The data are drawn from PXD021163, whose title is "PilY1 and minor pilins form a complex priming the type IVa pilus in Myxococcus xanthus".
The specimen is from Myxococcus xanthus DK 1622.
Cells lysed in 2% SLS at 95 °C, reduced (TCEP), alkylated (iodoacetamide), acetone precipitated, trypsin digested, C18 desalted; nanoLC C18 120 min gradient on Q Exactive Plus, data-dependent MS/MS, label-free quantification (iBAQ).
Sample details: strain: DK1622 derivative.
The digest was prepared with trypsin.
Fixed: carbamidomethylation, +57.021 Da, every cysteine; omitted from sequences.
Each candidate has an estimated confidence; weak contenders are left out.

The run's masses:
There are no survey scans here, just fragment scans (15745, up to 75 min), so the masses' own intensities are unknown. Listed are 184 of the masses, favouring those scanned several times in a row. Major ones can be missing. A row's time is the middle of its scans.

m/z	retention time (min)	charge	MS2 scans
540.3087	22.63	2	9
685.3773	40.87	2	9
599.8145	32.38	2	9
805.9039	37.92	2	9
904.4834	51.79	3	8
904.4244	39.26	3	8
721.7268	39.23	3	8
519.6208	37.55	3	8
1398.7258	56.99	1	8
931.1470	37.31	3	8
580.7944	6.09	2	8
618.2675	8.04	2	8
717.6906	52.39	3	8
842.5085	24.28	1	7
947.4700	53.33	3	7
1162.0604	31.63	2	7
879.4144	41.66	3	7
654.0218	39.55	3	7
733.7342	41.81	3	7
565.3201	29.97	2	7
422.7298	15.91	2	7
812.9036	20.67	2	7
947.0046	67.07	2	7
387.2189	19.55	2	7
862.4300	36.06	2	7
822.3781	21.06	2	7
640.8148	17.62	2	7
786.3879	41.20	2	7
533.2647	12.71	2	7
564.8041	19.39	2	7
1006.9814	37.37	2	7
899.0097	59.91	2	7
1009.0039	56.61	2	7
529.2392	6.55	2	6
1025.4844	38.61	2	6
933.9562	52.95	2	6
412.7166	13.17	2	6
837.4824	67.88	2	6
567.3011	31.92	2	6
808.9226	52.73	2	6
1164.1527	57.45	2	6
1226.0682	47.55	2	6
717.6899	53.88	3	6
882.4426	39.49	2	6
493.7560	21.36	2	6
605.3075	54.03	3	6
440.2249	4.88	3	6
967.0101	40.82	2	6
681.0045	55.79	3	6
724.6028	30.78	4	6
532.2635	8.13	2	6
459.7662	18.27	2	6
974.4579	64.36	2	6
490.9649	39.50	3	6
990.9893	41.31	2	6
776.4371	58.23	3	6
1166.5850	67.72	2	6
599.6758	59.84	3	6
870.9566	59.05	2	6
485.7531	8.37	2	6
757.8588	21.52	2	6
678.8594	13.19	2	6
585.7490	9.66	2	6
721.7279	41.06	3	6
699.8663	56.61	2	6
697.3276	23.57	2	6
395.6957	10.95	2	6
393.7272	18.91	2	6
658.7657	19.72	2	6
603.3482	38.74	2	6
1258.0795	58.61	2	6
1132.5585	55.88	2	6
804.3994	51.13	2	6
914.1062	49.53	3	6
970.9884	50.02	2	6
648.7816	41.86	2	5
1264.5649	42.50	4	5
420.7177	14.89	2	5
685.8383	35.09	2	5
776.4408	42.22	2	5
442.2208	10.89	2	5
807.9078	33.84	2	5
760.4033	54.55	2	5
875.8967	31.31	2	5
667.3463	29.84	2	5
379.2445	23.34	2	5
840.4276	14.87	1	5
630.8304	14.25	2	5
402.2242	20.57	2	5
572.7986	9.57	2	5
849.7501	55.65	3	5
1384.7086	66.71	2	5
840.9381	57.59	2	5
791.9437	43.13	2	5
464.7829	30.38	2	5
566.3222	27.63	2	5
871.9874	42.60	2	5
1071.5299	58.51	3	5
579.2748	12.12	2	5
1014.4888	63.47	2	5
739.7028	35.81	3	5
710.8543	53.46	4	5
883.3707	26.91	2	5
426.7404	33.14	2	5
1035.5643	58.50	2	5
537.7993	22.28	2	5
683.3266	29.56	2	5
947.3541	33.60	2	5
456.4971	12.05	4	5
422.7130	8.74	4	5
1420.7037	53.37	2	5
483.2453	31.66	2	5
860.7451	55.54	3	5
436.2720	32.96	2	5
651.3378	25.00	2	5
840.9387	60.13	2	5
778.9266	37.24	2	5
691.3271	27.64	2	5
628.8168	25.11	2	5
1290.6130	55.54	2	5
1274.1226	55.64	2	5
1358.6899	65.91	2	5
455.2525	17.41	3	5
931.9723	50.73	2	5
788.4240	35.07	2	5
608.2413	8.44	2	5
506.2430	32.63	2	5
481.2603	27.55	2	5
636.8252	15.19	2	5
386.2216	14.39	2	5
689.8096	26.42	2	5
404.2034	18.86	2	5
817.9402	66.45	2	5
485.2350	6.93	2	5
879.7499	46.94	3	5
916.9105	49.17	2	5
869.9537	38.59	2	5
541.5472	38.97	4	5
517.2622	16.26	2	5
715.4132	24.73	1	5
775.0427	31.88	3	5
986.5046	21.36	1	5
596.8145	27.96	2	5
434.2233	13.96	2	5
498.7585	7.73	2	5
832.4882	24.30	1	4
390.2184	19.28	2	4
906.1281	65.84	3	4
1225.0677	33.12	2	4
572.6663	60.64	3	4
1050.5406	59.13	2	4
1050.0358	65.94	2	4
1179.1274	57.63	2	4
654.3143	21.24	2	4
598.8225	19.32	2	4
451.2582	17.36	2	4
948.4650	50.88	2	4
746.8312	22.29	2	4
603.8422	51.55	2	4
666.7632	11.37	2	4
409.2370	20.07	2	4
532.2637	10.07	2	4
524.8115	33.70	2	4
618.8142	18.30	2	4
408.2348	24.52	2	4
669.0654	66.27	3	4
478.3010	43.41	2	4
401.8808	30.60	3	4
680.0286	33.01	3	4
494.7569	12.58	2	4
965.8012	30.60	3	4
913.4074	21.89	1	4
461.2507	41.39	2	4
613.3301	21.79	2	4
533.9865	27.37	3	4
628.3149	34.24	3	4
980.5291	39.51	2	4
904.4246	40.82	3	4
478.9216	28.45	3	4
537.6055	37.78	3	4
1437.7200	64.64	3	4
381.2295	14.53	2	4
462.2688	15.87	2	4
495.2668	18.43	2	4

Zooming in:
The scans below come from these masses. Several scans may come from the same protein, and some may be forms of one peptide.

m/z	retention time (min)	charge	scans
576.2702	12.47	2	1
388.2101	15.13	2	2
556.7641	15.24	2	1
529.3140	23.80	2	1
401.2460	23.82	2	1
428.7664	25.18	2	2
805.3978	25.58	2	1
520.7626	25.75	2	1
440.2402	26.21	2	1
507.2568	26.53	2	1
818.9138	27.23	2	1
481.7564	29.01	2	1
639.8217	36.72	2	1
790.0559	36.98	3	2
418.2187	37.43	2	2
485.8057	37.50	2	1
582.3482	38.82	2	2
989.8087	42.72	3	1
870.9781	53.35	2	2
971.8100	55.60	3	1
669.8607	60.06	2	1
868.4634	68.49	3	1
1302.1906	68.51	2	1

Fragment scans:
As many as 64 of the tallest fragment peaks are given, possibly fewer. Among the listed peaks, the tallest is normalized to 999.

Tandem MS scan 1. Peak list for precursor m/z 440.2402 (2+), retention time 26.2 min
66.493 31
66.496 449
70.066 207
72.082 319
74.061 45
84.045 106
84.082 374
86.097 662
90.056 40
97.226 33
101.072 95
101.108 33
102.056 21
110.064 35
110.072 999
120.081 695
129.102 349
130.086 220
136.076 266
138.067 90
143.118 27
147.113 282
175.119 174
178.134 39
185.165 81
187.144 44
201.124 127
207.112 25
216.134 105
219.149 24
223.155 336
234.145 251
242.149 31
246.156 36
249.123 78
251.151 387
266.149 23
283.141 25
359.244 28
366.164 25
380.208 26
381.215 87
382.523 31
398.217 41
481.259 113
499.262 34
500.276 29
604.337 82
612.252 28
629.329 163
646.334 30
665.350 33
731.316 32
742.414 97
Interpreted peaks: y1+ 147.11; y2+ 234.15; y3+ 381.22; y5+ 629.33; y6+ 742.41; b2+ 251.15; b3+ 398.22; b4+ 499.26; b5+ 646.33; y1-H2O+ 129.10; y1-NH3+ 130.09; y2-H2O+ 216.13; b3-H2O+ 380.21; b4-H2O+ 481.26; a2+ 223.16; FT internal 249.12; imm T 74.06; imm K-NH3 84.08; imm L/I 86.10; imm K 101.11; imm H 110.07; imm F 120.08
Putative peptide: HLFTFSK
How sure: near certain, 99%
Other candidates: n/a

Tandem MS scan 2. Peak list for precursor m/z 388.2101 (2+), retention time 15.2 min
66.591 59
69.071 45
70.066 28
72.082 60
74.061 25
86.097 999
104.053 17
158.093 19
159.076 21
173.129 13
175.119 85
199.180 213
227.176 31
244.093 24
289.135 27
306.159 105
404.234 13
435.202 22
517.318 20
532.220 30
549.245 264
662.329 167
Interpreted peaks: y1+ 175.12; y2+ 306.16; y5+ 549.25; y6+ 662.33; b2+ 227.18; y1-NH3+ 158.09; y2-NH3+ 289.14; y5-NH3+ 532.22; a2+ 199.18; ADG internal 244.09; imm L/I 86.10; imm M 104.05
Putative peptide: LLADGMR
How sure: near certain, 98%
Other candidates: n/a

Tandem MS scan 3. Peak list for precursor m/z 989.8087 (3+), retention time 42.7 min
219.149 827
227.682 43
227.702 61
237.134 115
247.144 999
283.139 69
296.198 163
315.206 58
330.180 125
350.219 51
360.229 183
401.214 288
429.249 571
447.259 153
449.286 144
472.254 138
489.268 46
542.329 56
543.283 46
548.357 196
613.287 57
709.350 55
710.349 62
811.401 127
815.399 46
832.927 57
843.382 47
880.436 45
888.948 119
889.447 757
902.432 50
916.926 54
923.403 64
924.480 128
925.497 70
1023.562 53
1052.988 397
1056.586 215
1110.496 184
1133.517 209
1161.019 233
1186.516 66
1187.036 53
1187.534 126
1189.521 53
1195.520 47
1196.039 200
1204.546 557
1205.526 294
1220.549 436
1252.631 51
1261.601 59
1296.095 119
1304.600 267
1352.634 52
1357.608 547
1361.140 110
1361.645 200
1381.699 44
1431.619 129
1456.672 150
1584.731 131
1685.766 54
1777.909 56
Interpreted peaks: y3+ 401.21; y4+ 472.25; y5+ 543.28; y8+ 815.40; y9+ 902.43; y12+ 1133.52; y13+ 1220.55; y14+ 1357.61; y15+ 1456.67; y16+ 1584.73; y17+ 1685.77; y18++ 916.93; y21++ 1052.99; y22++ 1110.50; y23++ 1161.02; y24++ 1204.55; y26++ 1304.60; y27++ 1361.14; b2+ 247.14; b3+ 360.23; b4+ 447.26; y24-H2O++ 1195.52; y24-NH3++ 1196.04; y26-NH3++ 1296.10; y27-NH3++ 1352.63; b4-H2O+ 429.25; b5-H2O+ 542.33; a2+ 219.15; VH internal 237.13; y27++ isotope 1361.65
Putative peptide: FVISISTDGTNFTQVHSGSSSGNTAAPER
How sure: near certain, 99%
Other candidates: n/a

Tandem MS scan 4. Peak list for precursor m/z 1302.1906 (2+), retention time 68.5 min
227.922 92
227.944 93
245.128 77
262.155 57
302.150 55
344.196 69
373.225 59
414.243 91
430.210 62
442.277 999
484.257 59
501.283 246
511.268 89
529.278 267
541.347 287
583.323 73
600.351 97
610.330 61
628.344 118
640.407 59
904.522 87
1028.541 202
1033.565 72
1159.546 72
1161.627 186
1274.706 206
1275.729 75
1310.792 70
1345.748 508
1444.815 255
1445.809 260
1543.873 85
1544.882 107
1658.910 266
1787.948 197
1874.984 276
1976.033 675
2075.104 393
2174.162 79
Interpreted peaks: y4+ 442.28; y5+ 541.35; y6+ 640.41; y8+ 904.52; y9+ 1033.57; y10+ 1161.63; y11+ 1274.71; y12+ 1345.75; y13+ 1444.82; y14+ 1543.87; y15+ 1658.91; y16+ 1787.95; y17+ 1874.98; y18+ 1976.03; y19+ 2075.10; y20+ 2174.16; b5+ 430.21; b6+ 529.28; b7+ 628.34; b6-H2O+ 511.27; b7-H2O+ 610.33; a6+ 501.28; a7+ 600.35; PF internal 245.13; GPF internal 302.15; PFV internal 344.20; y13+ isotope 1445.81; y14+ isotope 1544.88
Putative peptide: GAGPFVVTSEDVVALQETYVVPGLR
How sure: near certain, 99%
Other candidates: n/a

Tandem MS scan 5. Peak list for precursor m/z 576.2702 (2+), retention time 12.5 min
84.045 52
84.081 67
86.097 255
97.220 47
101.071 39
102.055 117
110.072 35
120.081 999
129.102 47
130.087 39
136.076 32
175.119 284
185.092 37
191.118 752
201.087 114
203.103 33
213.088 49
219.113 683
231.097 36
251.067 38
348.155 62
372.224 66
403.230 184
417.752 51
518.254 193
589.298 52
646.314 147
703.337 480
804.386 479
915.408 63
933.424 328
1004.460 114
Interpreted peaks: y1+ 175.12; y3+ 403.23; y4+ 518.25; y5+ 589.30; y6+ 646.31; y7+ 703.34; y8+ 804.39; y9+ 933.42; y10+ 1004.46; b2+ 219.11; b3+ 348.16; y9-H2O+ 915.41; a2+ 191.12; AE internal 201.09; ET-CO internal 203.10; ET-H2O internal 213.09; ET internal 231.10; imm E-H2O 84.05; imm E 102.06; imm F 120.08
Putative peptide: FAETGGADVER
How sure: near certain, 99%
Other candidates: n/a

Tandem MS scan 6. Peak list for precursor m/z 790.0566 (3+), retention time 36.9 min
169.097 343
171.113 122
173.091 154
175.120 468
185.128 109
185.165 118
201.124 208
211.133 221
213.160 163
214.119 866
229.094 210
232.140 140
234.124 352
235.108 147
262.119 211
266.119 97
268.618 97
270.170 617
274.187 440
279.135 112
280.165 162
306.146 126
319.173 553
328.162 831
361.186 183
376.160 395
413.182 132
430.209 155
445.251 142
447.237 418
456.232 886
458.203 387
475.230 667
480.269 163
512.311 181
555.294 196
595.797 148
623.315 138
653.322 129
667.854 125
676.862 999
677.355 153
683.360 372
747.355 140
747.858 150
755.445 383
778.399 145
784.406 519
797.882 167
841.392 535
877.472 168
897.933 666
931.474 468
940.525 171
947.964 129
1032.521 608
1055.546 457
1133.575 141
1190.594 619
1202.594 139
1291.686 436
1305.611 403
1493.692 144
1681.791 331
Interpreted peaks: y1+ 175.12; y2+ 232.14; y3+ 319.17; y4+ 456.23; y5+ 555.29; y6+ 683.36; y7+ 784.41; y8+ 931.47; y9+ 1032.52; y10+ 1133.58; y11+ 1190.59; y11++ 595.80; y12+ 1305.61; y12++ 653.32; y14+ 1493.69; y14++ 747.36; y15++ 797.88; y16+ 1681.79; y16++ 841.39; y17++ 897.93; b2+ 214.12; b3+ 328.16; b4+ 475.23; b4-NH3+ 458.20; a4+ 447.24; VI-CO internal 185.17; IS internal 201.12; VI internal 213.16; NN internal 229.09; NF-CO internal 234.12; NF internal 262.12; NFV internal 361.19; NNF internal 376.16; y14++ isotope 747.86
Putative peptide: VNNFVISTSTDGTTFTQVHSGR
How sure: near certain, 99%
Other candidates: n/a

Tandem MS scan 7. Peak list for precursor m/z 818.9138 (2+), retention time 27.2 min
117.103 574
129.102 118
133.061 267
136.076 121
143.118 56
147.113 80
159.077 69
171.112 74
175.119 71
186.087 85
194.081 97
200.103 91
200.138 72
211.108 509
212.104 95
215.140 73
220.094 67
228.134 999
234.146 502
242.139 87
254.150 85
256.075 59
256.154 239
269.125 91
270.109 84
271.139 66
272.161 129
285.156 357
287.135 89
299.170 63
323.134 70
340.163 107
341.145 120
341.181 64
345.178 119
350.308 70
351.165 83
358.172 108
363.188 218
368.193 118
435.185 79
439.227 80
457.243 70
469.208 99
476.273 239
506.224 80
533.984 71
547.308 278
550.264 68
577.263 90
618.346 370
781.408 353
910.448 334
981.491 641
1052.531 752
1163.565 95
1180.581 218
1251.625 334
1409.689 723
Interpreted peaks: y1+ 147.11; y2+ 234.15; y3+ 363.19; y4+ 476.27; y5+ 547.31; y6+ 618.35; y7+ 781.41; y8+ 910.45; y9+ 981.49; y10+ 1052.53; y11+ 1180.58; y12+ 1251.63; y14+ 1409.69; b2+ 228.13; b3+ 285.16; b5+ 457.24; y1-H2O+ 129.10; y3-H2O+ 345.18; y11-NH3+ 1163.57; b2-NH3+ 211.11; b4-H2O+ 368.19; b5-H2O+ 439.23; a2+ 200.14; GT internal 159.08; QG internal 186.09; AQ internal 200.10; QGT-H2O internal 269.13; AQA internal 271.14; QGT internal 287.14; QGTA internal 358.17; AAEY internal 435.19; imm Y 136.08
Putative peptide: VQGTAQAAEYAALESK
How sure: near certain, 99%
Other candidates: n/a

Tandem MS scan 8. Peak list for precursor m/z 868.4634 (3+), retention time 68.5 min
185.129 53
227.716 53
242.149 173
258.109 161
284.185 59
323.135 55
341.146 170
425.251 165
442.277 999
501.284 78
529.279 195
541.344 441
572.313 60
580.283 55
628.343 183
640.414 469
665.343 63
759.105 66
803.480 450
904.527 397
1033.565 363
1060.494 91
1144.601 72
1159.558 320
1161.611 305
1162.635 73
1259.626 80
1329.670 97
The same neutral mass as scan 4, at another charge and at about the same time. Shared peaks include scan 4's b6+, b7+, y4+, y5+, y6+, y8+, y9+ and y10+.
Interpreted peaks: y4+ 442.28; y5+ 541.34; y6+ 640.41; y7+ 803.48; y8+ 904.53; y9+ 1033.57; y10+ 1161.61; b6+ 529.28; b7+ 628.34; b11+ 1060.49; b12+ 1159.56; b14+ 1329.67; y4-NH3+ 425.25; y10-NH3+ 1144.60; y10-H2O++ 572.31; a6+ 501.28; AL internal 185.13; LQ internal 242.15; QE internal 258.11
Putative peptide: GAGPFVVTSEDVVALQETYVVPGLR
How sure: near certain, 99%
Other candidates: n/a

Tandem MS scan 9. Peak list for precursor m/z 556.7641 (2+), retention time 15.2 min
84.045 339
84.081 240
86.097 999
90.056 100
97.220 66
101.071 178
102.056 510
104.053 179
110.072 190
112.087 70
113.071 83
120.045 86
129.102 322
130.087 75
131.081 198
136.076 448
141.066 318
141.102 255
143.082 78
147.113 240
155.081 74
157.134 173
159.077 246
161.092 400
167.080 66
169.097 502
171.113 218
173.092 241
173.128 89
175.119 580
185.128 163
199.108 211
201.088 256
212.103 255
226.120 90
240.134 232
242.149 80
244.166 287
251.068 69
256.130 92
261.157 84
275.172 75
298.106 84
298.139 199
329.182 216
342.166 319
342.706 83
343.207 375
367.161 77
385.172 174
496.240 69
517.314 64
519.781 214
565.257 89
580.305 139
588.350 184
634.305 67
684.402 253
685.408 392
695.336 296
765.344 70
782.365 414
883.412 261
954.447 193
Interpreted peaks: y1+ 175.12; y4+ 580.31; y5+ 695.34; y6+ 782.37; y7+ 883.41; y8+ 954.45; b2+ 159.08; y6-NH3+ 765.34; b2-H2O+ 141.07; b3-H2O+ 212.10; a2+ 131.08; imm E-H2O 84.05; imm L/I 86.10; imm E 102.06; imm R-NH3 112.09; imm Y 136.08
Putative peptide: GTATSDEYLR
How sure: near certain, 99%
Other candidates: n/a

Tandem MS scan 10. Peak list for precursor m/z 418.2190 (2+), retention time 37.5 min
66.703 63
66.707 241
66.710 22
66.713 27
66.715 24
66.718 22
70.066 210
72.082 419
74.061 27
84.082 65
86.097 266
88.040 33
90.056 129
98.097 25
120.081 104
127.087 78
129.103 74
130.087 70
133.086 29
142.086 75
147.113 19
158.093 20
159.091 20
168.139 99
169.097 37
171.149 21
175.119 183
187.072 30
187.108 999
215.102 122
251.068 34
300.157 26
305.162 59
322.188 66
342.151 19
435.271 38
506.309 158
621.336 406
Interpreted peaks: y1+ 175.12; y2+ 322.19; y3+ 435.27; y4+ 506.31; y5+ 621.34; b2+ 215.10; y1-NH3+ 158.09; y2-NH3+ 305.16; a1+ 88.04; a2+ 187.11; DA internal 187.07; DAL internal 300.16; imm V 72.08; imm L/I 86.10; imm F 120.08
Putative peptide: DVDALFR
How sure: near certain, 99%
Other candidates: n/a

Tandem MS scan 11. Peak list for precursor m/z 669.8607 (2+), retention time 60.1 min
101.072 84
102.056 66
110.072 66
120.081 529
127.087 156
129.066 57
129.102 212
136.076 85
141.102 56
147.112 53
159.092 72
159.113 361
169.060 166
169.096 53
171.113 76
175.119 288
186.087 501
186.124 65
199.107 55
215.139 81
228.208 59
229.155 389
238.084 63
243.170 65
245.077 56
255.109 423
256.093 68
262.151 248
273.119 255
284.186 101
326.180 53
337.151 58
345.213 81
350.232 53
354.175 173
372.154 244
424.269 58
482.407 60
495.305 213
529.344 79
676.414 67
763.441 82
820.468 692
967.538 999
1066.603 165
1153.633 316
Interpreted peaks: y1+ 175.12; y5+ 529.34; y6+ 676.41; y7+ 763.44; y8+ 820.47; y9+ 967.54; y10+ 1066.60; y11+ 1153.63; b2+ 186.09; b3+ 273.12; b2-NH3+ 169.06; b3-H2O+ 255.11; b3-NH3+ 256.09; b4-H2O+ 354.18; imm Q 101.07; imm F 120.08
Putative peptide: GQSVFGSFAALVR
How sure: near certain, 99%
Other candidates: n/a

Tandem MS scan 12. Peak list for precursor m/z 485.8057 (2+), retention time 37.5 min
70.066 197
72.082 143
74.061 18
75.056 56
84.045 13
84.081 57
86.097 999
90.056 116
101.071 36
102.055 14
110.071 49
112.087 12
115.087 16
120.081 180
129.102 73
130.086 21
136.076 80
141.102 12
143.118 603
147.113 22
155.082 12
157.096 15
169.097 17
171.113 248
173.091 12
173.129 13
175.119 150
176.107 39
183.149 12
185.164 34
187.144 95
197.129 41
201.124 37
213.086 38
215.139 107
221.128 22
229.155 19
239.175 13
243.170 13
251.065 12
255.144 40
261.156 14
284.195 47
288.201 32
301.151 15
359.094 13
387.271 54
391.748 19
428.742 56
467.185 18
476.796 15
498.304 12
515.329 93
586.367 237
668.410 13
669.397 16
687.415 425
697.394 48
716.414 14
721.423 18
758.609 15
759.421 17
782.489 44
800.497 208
Interpreted peaks: y1+ 175.12; y2+ 288.20; y3+ 387.27; y4+ 515.33; y5+ 586.37; y6+ 687.42; y7+ 800.50; b2+ 171.11; b3+ 284.20; y4-NH3+ 498.30; y6-H2O+ 669.40; y7-H2O+ 782.49; y7-H2O++ 391.75; a2+ 143.12; precursor-H2O++ 476.80; TA-H2O internal 155.08; TA internal 173.09; LT-CO internal 187.14; LT-H2O internal 197.13; LT internal 215.14; TAQ internal 301.15; imm V 72.08; imm T 74.06; imm Q-NH3 84.05; imm L/I 86.10; imm Q 101.07; imm R-NH3 112.09
Putative peptide: GILTAQVLR
How sure: near certain, 99%
Other candidates: n/a

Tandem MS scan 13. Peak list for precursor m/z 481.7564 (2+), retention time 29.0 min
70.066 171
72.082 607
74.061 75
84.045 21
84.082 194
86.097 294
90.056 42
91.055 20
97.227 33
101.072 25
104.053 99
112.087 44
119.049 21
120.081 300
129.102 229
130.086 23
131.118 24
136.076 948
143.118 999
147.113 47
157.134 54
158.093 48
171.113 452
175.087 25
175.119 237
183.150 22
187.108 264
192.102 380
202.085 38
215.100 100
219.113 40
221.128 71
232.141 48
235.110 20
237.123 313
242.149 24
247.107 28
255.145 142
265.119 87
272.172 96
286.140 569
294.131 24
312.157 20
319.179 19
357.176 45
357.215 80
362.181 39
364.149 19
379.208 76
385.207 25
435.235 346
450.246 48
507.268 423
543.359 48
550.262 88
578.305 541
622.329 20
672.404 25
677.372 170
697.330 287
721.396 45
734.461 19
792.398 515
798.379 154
Interpreted peaks: y1+ 175.12; y2+ 232.14; y3+ 379.21; y4+ 450.25; y5+ 507.27; y6+ 578.31; y7+ 677.37; y8+ 792.40; b2+ 171.11; b3+ 286.14; b4+ 385.21; y1-NH3+ 158.09; y3-NH3+ 362.18; a2+ 143.12; a4+ 357.22; VD-CO internal 187.11; VD internal 215.10; AF internal 219.11; imm V 72.08; imm R-NH3 112.09; imm F 120.08
Putative peptide: AVDVAGAFGR
How sure: near certain, 99%
Other candidates: n/a
Looks chimeric with: YTFDYPR, 2+, precursor 481.22. Ions: b2+ 265.12; y2+ 272.17; y3+ 435.24; y4+ 550.26; y5+ 697.33; y6+ 798.38

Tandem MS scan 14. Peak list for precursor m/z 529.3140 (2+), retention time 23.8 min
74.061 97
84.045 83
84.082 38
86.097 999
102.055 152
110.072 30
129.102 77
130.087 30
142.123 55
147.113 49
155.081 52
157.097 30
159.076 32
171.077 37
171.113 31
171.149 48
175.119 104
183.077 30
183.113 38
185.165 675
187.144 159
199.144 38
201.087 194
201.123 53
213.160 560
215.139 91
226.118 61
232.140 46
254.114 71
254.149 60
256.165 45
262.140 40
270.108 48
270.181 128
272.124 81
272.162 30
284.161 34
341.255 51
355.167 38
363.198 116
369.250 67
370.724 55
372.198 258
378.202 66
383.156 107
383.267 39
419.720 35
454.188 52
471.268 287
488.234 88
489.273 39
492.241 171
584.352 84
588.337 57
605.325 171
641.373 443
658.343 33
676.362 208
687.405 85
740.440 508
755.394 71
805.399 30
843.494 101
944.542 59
Interpreted peaks: y1+ 147.11; y5+ 489.27; y6+ 588.34; y7+ 687.41; y9+ 843.49; y10+ 944.54; b2+ 215.14; b3+ 272.16; y1-H2O+ 129.10; y1-NH3+ 130.09; y2-NH3+ 201.12; b3-H2O+ 254.15; a2+ 187.14; AEA-H2O internal 254.11; GVV internal 256.17; VVA internal 270.18; AEA internal 272.12; VVVA internal 369.25; imm T 74.06; imm E-H2O 84.05; imm K-NH3 84.08; imm L/I 86.10; imm E 102.06
Putative peptide: ITGVVVAEAAK
How sure: near certain, 99%
Other candidates: n/a

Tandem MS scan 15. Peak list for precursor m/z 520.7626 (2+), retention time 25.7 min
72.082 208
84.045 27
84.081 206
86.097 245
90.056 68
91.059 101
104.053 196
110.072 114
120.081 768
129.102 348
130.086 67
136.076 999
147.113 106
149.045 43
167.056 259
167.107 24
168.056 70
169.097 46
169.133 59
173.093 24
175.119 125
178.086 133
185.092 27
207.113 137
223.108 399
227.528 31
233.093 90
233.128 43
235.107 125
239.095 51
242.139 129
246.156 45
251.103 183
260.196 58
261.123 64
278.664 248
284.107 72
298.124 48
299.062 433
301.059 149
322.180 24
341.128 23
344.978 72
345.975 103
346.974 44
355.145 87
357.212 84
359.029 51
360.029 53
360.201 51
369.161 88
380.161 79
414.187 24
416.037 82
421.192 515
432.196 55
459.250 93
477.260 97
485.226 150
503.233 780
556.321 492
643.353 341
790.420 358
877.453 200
Interpreted peaks: y1+ 175.12; y2+ 246.16; y3+ 360.20; y5+ 556.32; y5++ 278.66; y6+ 643.35; y6++ 322.18; y7+ 790.42; y8+ 877.45; b2+ 251.10; b2-H2O+ 233.09; b3-H2O+ 380.16; a2+ 223.11; SP internal 185.09; SF-CO internal 207.11; SF internal 235.11; imm V 72.08; imm F 120.08; imm Y 136.08
Putative peptide: YSFSPVNAR
How sure: near certain, 99%
Other candidates: n/a

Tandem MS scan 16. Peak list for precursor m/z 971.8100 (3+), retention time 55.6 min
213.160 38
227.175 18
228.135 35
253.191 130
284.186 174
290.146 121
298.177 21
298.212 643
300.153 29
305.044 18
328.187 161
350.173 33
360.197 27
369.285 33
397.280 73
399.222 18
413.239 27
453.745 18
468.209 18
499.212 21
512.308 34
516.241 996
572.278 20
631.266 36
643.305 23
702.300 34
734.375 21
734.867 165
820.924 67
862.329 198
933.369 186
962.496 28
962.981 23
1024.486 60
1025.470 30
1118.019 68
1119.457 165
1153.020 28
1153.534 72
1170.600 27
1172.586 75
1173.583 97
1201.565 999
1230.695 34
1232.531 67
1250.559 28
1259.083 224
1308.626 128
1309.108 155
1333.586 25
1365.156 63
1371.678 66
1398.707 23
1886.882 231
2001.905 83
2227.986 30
Interpreted peaks: y2+ 290.15; y4+ 516.24; y5+ 631.27; y6+ 702.30; y7+ 862.33; y8+ 933.37; y9+ 1119.46; y10+ 1232.53; y11+ 1333.59; y17++ 1024.49; y20++ 1153.02; y21++ 1201.57; y22++ 1259.08; y23++ 1308.63; y24++ 1365.16; b3+ 298.21; b4+ 397.28; b5+ 512.31; y4-NH3+ 499.21; y22-NH3++ 1250.56; a4+ 369.29; LV internal 213.16; LL internal 227.18; LVD internal 328.19
Putative peptide: ALLVDPAGEGRPIQYTLWACADPEDR
How sure: near certain, 99%
Other candidates: n/a

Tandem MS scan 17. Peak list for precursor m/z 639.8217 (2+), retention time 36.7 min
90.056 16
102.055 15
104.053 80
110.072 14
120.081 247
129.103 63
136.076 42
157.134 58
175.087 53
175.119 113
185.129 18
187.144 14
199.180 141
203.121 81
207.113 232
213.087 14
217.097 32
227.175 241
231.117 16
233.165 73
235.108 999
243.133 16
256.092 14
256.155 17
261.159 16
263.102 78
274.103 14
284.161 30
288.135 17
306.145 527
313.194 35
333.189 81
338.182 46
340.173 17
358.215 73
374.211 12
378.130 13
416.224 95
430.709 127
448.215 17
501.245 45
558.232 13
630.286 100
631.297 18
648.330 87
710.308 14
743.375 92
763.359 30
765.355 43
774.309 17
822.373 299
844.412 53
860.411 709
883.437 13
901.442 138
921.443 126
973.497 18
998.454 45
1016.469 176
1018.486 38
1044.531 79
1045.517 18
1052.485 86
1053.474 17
Interpreted peaks: y1+ 175.12; y3+ 333.19; y4+ 448.22; y6+ 648.33; y7+ 763.36; y8+ 860.41; y8++ 430.71; y9+ 973.50; y10+ 1044.53; b2+ 235.11; b3+ 306.15; b2-H2O+ 217.10; b3-H2O+ 288.14; a2+ 207.11; AL-CO internal 157.13; AL internal 185.13; PD internal 213.09; DAS-H2O internal 256.09; DAS internal 274.10; imm F 120.08
Putative peptide: SFALPDTVDASR
How sure: near certain, 99%
Other candidates: n/a

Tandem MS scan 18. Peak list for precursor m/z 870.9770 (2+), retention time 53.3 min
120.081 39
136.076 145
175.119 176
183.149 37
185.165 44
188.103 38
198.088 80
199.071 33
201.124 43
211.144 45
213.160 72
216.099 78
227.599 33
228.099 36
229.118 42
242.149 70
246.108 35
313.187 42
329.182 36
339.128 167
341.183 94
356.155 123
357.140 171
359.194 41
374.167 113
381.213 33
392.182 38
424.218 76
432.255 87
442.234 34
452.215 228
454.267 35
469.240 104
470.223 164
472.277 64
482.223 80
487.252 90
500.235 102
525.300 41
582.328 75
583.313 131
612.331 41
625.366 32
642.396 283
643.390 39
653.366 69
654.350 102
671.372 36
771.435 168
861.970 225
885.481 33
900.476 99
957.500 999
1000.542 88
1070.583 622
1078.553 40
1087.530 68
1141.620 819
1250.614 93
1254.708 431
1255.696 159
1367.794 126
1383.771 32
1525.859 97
Interpreted peaks: y1+ 175.12; y4+ 432.26; y6+ 642.40; y7+ 771.44; y8+ 900.48; y9+ 957.50; y10+ 1070.58; y11+ 1141.62; y12+ 1254.71; y13+ 1367.79; y15+ 1525.86; b2+ 216.10; b4+ 374.17; b5+ 487.25; b7+ 671.37; y6-NH3+ 625.37; y8-NH3++ 442.23; b2-H2O+ 198.09; b2-NH3+ 199.07; b4-H2O+ 356.16; b4-NH3+ 357.14; b5-H2O+ 469.24; b5-NH3+ 470.22; b6-H2O+ 582.33; b6-NH3+ 583.31; b7-H2O+ 653.37; b7-NH3+ 654.35; a2+ 188.10; precursor-H2O++ 861.97; PI-CO internal 183.15; SL internal 201.12; PI internal 211.14; SGT-H2O internal 228.10; ALG internal 242.15; SGT internal 246.11; SGTL internal 359.19
Putative peptide: QSGTLLALGEEPIGSLR
How sure: near certain, 99%
Other candidates: n/a

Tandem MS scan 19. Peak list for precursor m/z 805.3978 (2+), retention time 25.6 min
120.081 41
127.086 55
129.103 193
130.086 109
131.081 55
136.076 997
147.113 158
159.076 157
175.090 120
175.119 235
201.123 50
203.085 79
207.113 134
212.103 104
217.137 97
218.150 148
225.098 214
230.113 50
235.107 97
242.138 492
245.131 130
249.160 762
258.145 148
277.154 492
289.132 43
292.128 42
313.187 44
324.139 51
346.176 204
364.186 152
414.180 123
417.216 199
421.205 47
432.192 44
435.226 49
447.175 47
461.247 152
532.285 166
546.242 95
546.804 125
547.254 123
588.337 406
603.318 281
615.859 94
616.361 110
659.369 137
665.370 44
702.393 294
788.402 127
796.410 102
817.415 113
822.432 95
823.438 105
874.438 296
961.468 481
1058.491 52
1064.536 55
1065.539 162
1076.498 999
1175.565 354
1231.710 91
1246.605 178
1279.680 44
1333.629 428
Interpreted peaks: y1+ 175.12; y5+ 461.25; y6+ 532.29; y7+ 603.32; y8+ 702.39; y9+ 817.42; y10+ 874.44; y11+ 961.47; y12+ 1076.50; y13+ 1175.57; y14+ 1246.61; y15+ 1333.63; b2+ 277.15; b3+ 364.19; b4+ 435.23; y12-H2O+ 1058.49; b3-H2O+ 346.18; b4-H2O+ 417.22; a2+ 249.16; SA-CO internal 131.08; SA internal 159.08; LS internal 201.12; AAS-H2O internal 212.10; AAS internal 230.11; SAV internal 258.15; imm Y 136.08
Putative peptide: YLSAVDSGDVAAGAASR
How sure: near certain, 99%
Other candidates: n/a
Looks chimeric with: AMQTINQYAPATATK, 2+, precursor 804.90. Ions: y1+ 147.11; b2+ 203.09; b4+ 432.19; y6+ 588.34; y7+ 659.37; y8+ 822.43; y10+ 1064.54

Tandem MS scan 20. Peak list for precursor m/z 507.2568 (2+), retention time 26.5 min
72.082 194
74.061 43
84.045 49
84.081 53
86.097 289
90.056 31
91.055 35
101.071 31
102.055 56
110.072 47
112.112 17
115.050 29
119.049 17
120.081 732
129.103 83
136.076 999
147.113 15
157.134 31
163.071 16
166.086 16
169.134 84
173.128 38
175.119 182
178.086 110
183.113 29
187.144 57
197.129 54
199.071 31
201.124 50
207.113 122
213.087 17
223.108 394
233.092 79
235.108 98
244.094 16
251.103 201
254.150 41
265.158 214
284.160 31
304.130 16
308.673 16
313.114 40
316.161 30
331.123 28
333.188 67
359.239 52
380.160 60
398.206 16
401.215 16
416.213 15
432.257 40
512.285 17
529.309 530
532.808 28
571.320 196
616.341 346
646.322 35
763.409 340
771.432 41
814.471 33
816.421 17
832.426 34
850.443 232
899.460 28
Interpreted peaks: y1+ 175.12; y3+ 333.19; y4+ 432.26; y5+ 529.31; y5++ 265.16; y6+ 616.34; y6++ 308.67; y7+ 763.41; y8+ 850.44; b2+ 251.10; y3-NH3+ 316.16; y5-NH3+ 512.29; y8-H2O+ 832.43; b2-H2O+ 233.09; b3-H2O+ 380.16; a2+ 223.11; PV-CO internal 169.13; PV internal 197.13; SF-CO internal 207.11; SF internal 235.11; SPV internal 284.16; imm V 72.08; imm F 120.08; imm Y 136.08
Putative peptide: YSFSPVSAR
How sure: near certain, 99%
Other candidates: n/a

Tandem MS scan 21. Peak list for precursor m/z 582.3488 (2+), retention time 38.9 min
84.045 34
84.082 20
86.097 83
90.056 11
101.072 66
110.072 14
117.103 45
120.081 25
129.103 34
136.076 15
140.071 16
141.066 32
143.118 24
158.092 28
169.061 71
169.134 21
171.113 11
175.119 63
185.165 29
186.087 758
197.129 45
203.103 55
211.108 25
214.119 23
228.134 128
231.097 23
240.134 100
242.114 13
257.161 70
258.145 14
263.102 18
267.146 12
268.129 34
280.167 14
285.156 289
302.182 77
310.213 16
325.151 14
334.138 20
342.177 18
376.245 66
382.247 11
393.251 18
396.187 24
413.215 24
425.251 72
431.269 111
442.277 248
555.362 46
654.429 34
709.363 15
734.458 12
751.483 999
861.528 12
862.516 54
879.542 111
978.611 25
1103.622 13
Interpreted peaks: y1+ 175.12; y4+ 442.28; y5+ 555.36; y6+ 654.43; y7+ 751.48; y7++ 376.25; y8+ 879.54; y9+ 978.61; b2+ 186.09; b3+ 285.16; b4+ 413.22; y4-NH3+ 425.25; y7-NH3+ 734.46; y8-NH3+ 862.52; b2-NH3+ 169.06; b3-H2O+ 267.15; b3-NH3+ 268.13; b4-NH3+ 396.19; a2+ 158.09; a3+ 257.16; GL-CO internal 143.12; PV-CO internal 169.13; GL internal 171.11; PV internal 197.13; NV internal 214.12; VQ internal 228.13; PVI internal 310.21; NVQ internal 342.18; imm Q-NH3 84.05; imm L/I 86.10; imm Q 101.07
Putative peptide: ANVQPVIPGLR
How sure: near certain, 99%
Other candidates: n/a

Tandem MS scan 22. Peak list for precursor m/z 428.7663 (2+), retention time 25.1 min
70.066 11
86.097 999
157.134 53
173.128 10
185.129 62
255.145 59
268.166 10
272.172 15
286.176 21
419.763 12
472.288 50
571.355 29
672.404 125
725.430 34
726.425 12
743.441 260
Interpreted peaks: y4+ 472.29; y6+ 672.40; y7+ 743.44; b2+ 185.13; y7-H2O+ 725.43; y7-NH3+ 726.43; a2+ 157.13; precursor-H2O++ 419.76; imm P 70.07; imm L/I 86.10
Putative peptide: IASLIPSR
How sure: likely, 80%
Other candidates: IASLISPR (long shot, 10%)
Two adjacent residues could be the other way round.

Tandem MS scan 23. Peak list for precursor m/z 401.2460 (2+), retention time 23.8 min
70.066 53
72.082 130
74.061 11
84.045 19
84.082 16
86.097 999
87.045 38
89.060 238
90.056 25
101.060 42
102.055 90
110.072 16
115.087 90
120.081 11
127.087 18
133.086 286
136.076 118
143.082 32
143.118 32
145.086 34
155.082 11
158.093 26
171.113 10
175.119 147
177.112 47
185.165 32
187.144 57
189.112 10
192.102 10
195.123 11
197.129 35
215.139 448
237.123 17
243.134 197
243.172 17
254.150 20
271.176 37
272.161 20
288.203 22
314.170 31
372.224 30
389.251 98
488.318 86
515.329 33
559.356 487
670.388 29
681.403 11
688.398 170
Interpreted peaks: y1+ 175.12; y2+ 288.20; y3+ 389.25; y4+ 488.32; y5+ 559.36; y6+ 688.40; b2+ 243.13; b3+ 314.17; y1-NH3+ 158.09; y2-NH3+ 271.18; y3-NH3+ 372.22; y6-H2O+ 670.39; a2+ 215.14; AV-CO internal 143.12; AV internal 171.11; AVT-H2O internal 254.15; AVT internal 272.16; imm V 72.08; imm T 74.06; imm E-H2O 84.05; imm L/I 86.10; imm E 102.06
Putative peptide: LEAVTLR
How sure: near certain, 99%
Other candidates: n/a

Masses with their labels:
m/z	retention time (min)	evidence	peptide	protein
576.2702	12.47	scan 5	FAETGGADVER	Lipoprotein (Q1D5J7)
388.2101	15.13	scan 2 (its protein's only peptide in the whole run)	LLADGMR	fumC (rests on one peptide)
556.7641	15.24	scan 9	GTATSDEYLR	Transporter, solute:sodium symporter (SSS) family (Q1CZ52)
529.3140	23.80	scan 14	ITGVVVAEAAK	Lipoprotein (Q1D5J7)
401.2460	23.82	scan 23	LEAVTLR	Lipoprotein (Q1DE38)
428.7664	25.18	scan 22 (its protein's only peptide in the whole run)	IASLIPSR (uncertain)	Helicase C-terminal domain-containing protein (A0A7Y4IMN7), if the peptide is right (rests on one peptide)
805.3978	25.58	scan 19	YLSAVDSGDVAAGAASR	Transporter, solute:sodium symporter (SSS) family (Q1CZ52)
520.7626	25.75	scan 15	YSFSPVNAR	F5/8 type C domain protein (Q1D2Q3)
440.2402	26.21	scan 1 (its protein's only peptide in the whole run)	HLFTFSK	rpmI (rests on one peptide)
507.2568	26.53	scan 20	YSFSPVSAR	F5/8 type C domain protein (Q1D2Q3)
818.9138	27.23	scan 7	VQGTAQAAEYAALESK	Transporter, solute:sodium symporter (SSS) family (Q1CZ52)
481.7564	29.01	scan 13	AVDVAGAFGR	Transporter, solute:sodium symporter (SSS) family (Q1CZ52)
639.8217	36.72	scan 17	SFALPDTVDASR	Heat shock protein, HSP20 family (Q1DDC1)
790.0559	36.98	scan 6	VNNFVISTSTDGTTFTQVHSGR	F5/8 type C domain protein (Q1D2Q3)
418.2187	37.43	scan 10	DVDALFR	Heat shock protein, HSP20 family (Q1DDC1)
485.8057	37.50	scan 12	GILTAQVLR	Uncharacterized protein (Q1D9D2)
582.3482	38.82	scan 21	ANVQPVIPGLR	Lipoprotein (Q1DE38)
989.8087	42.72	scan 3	FVISISTDGTNFTQVHSGSSSGNTAAPER	F5/8 type C domain protein (Q1D2Q3)
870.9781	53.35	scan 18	QSGTLLALGEEPIGSLR	2-oxoisovalerate dehydrogenase subunit alpha (Q1D3P1)
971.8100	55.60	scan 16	ALLVDPAGEGRPIQYTLWACADPEDR	Lipoprotein (Q1DE38)
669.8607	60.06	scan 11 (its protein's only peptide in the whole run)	GQSVFGSFAALVR	Probable membrane transporter protein (Q1DDA5) (rests on one peptide)
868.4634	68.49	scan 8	GAGPFVVTSEDVVALQETYVVPGLR	Lipoprotein (Q1DE38)
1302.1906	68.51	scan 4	GAGPFVVTSEDVVALQETYVVPGLR	Lipoprotein (Q1DE38)

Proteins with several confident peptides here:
- Scans 3, 6, 15 and 20: 4 peptides of F5/8 type C domain protein (MXAN_4914, Q1D2Q3). These scans cover residues 101-138, 233-254 and 265-273 of its 572 residues.
- Scans 4, 8, 16, 21 and 23: 4 peptides of Lipoprotein (MXAN_0822, Q1DE38). These scans cover residues 67-92, 179-189 and 205-236 of its 306 residues.
- Scans 5 and 14: 2 peptides of Lipoprotein (MXAN_3896, Q1D5J7). These scans cover residues 298-308 and 348-358 of its 671 residues.
- Scans 7, 9, 13 and 19: 4 peptides of Transporter, solute:sodium symporter (SSS) family (MXAN_6190, Q1CZ52). These scans cover residues 26-35, 208-217, 313-328 and 343-359 of its 570 residues.
- Scans 10 and 17: 2 peptides of Heat shock protein, HSP20 family (MXAN_1092, Q1DDC1). These scans cover residues 19-25 and 105-116 of its 147 residues.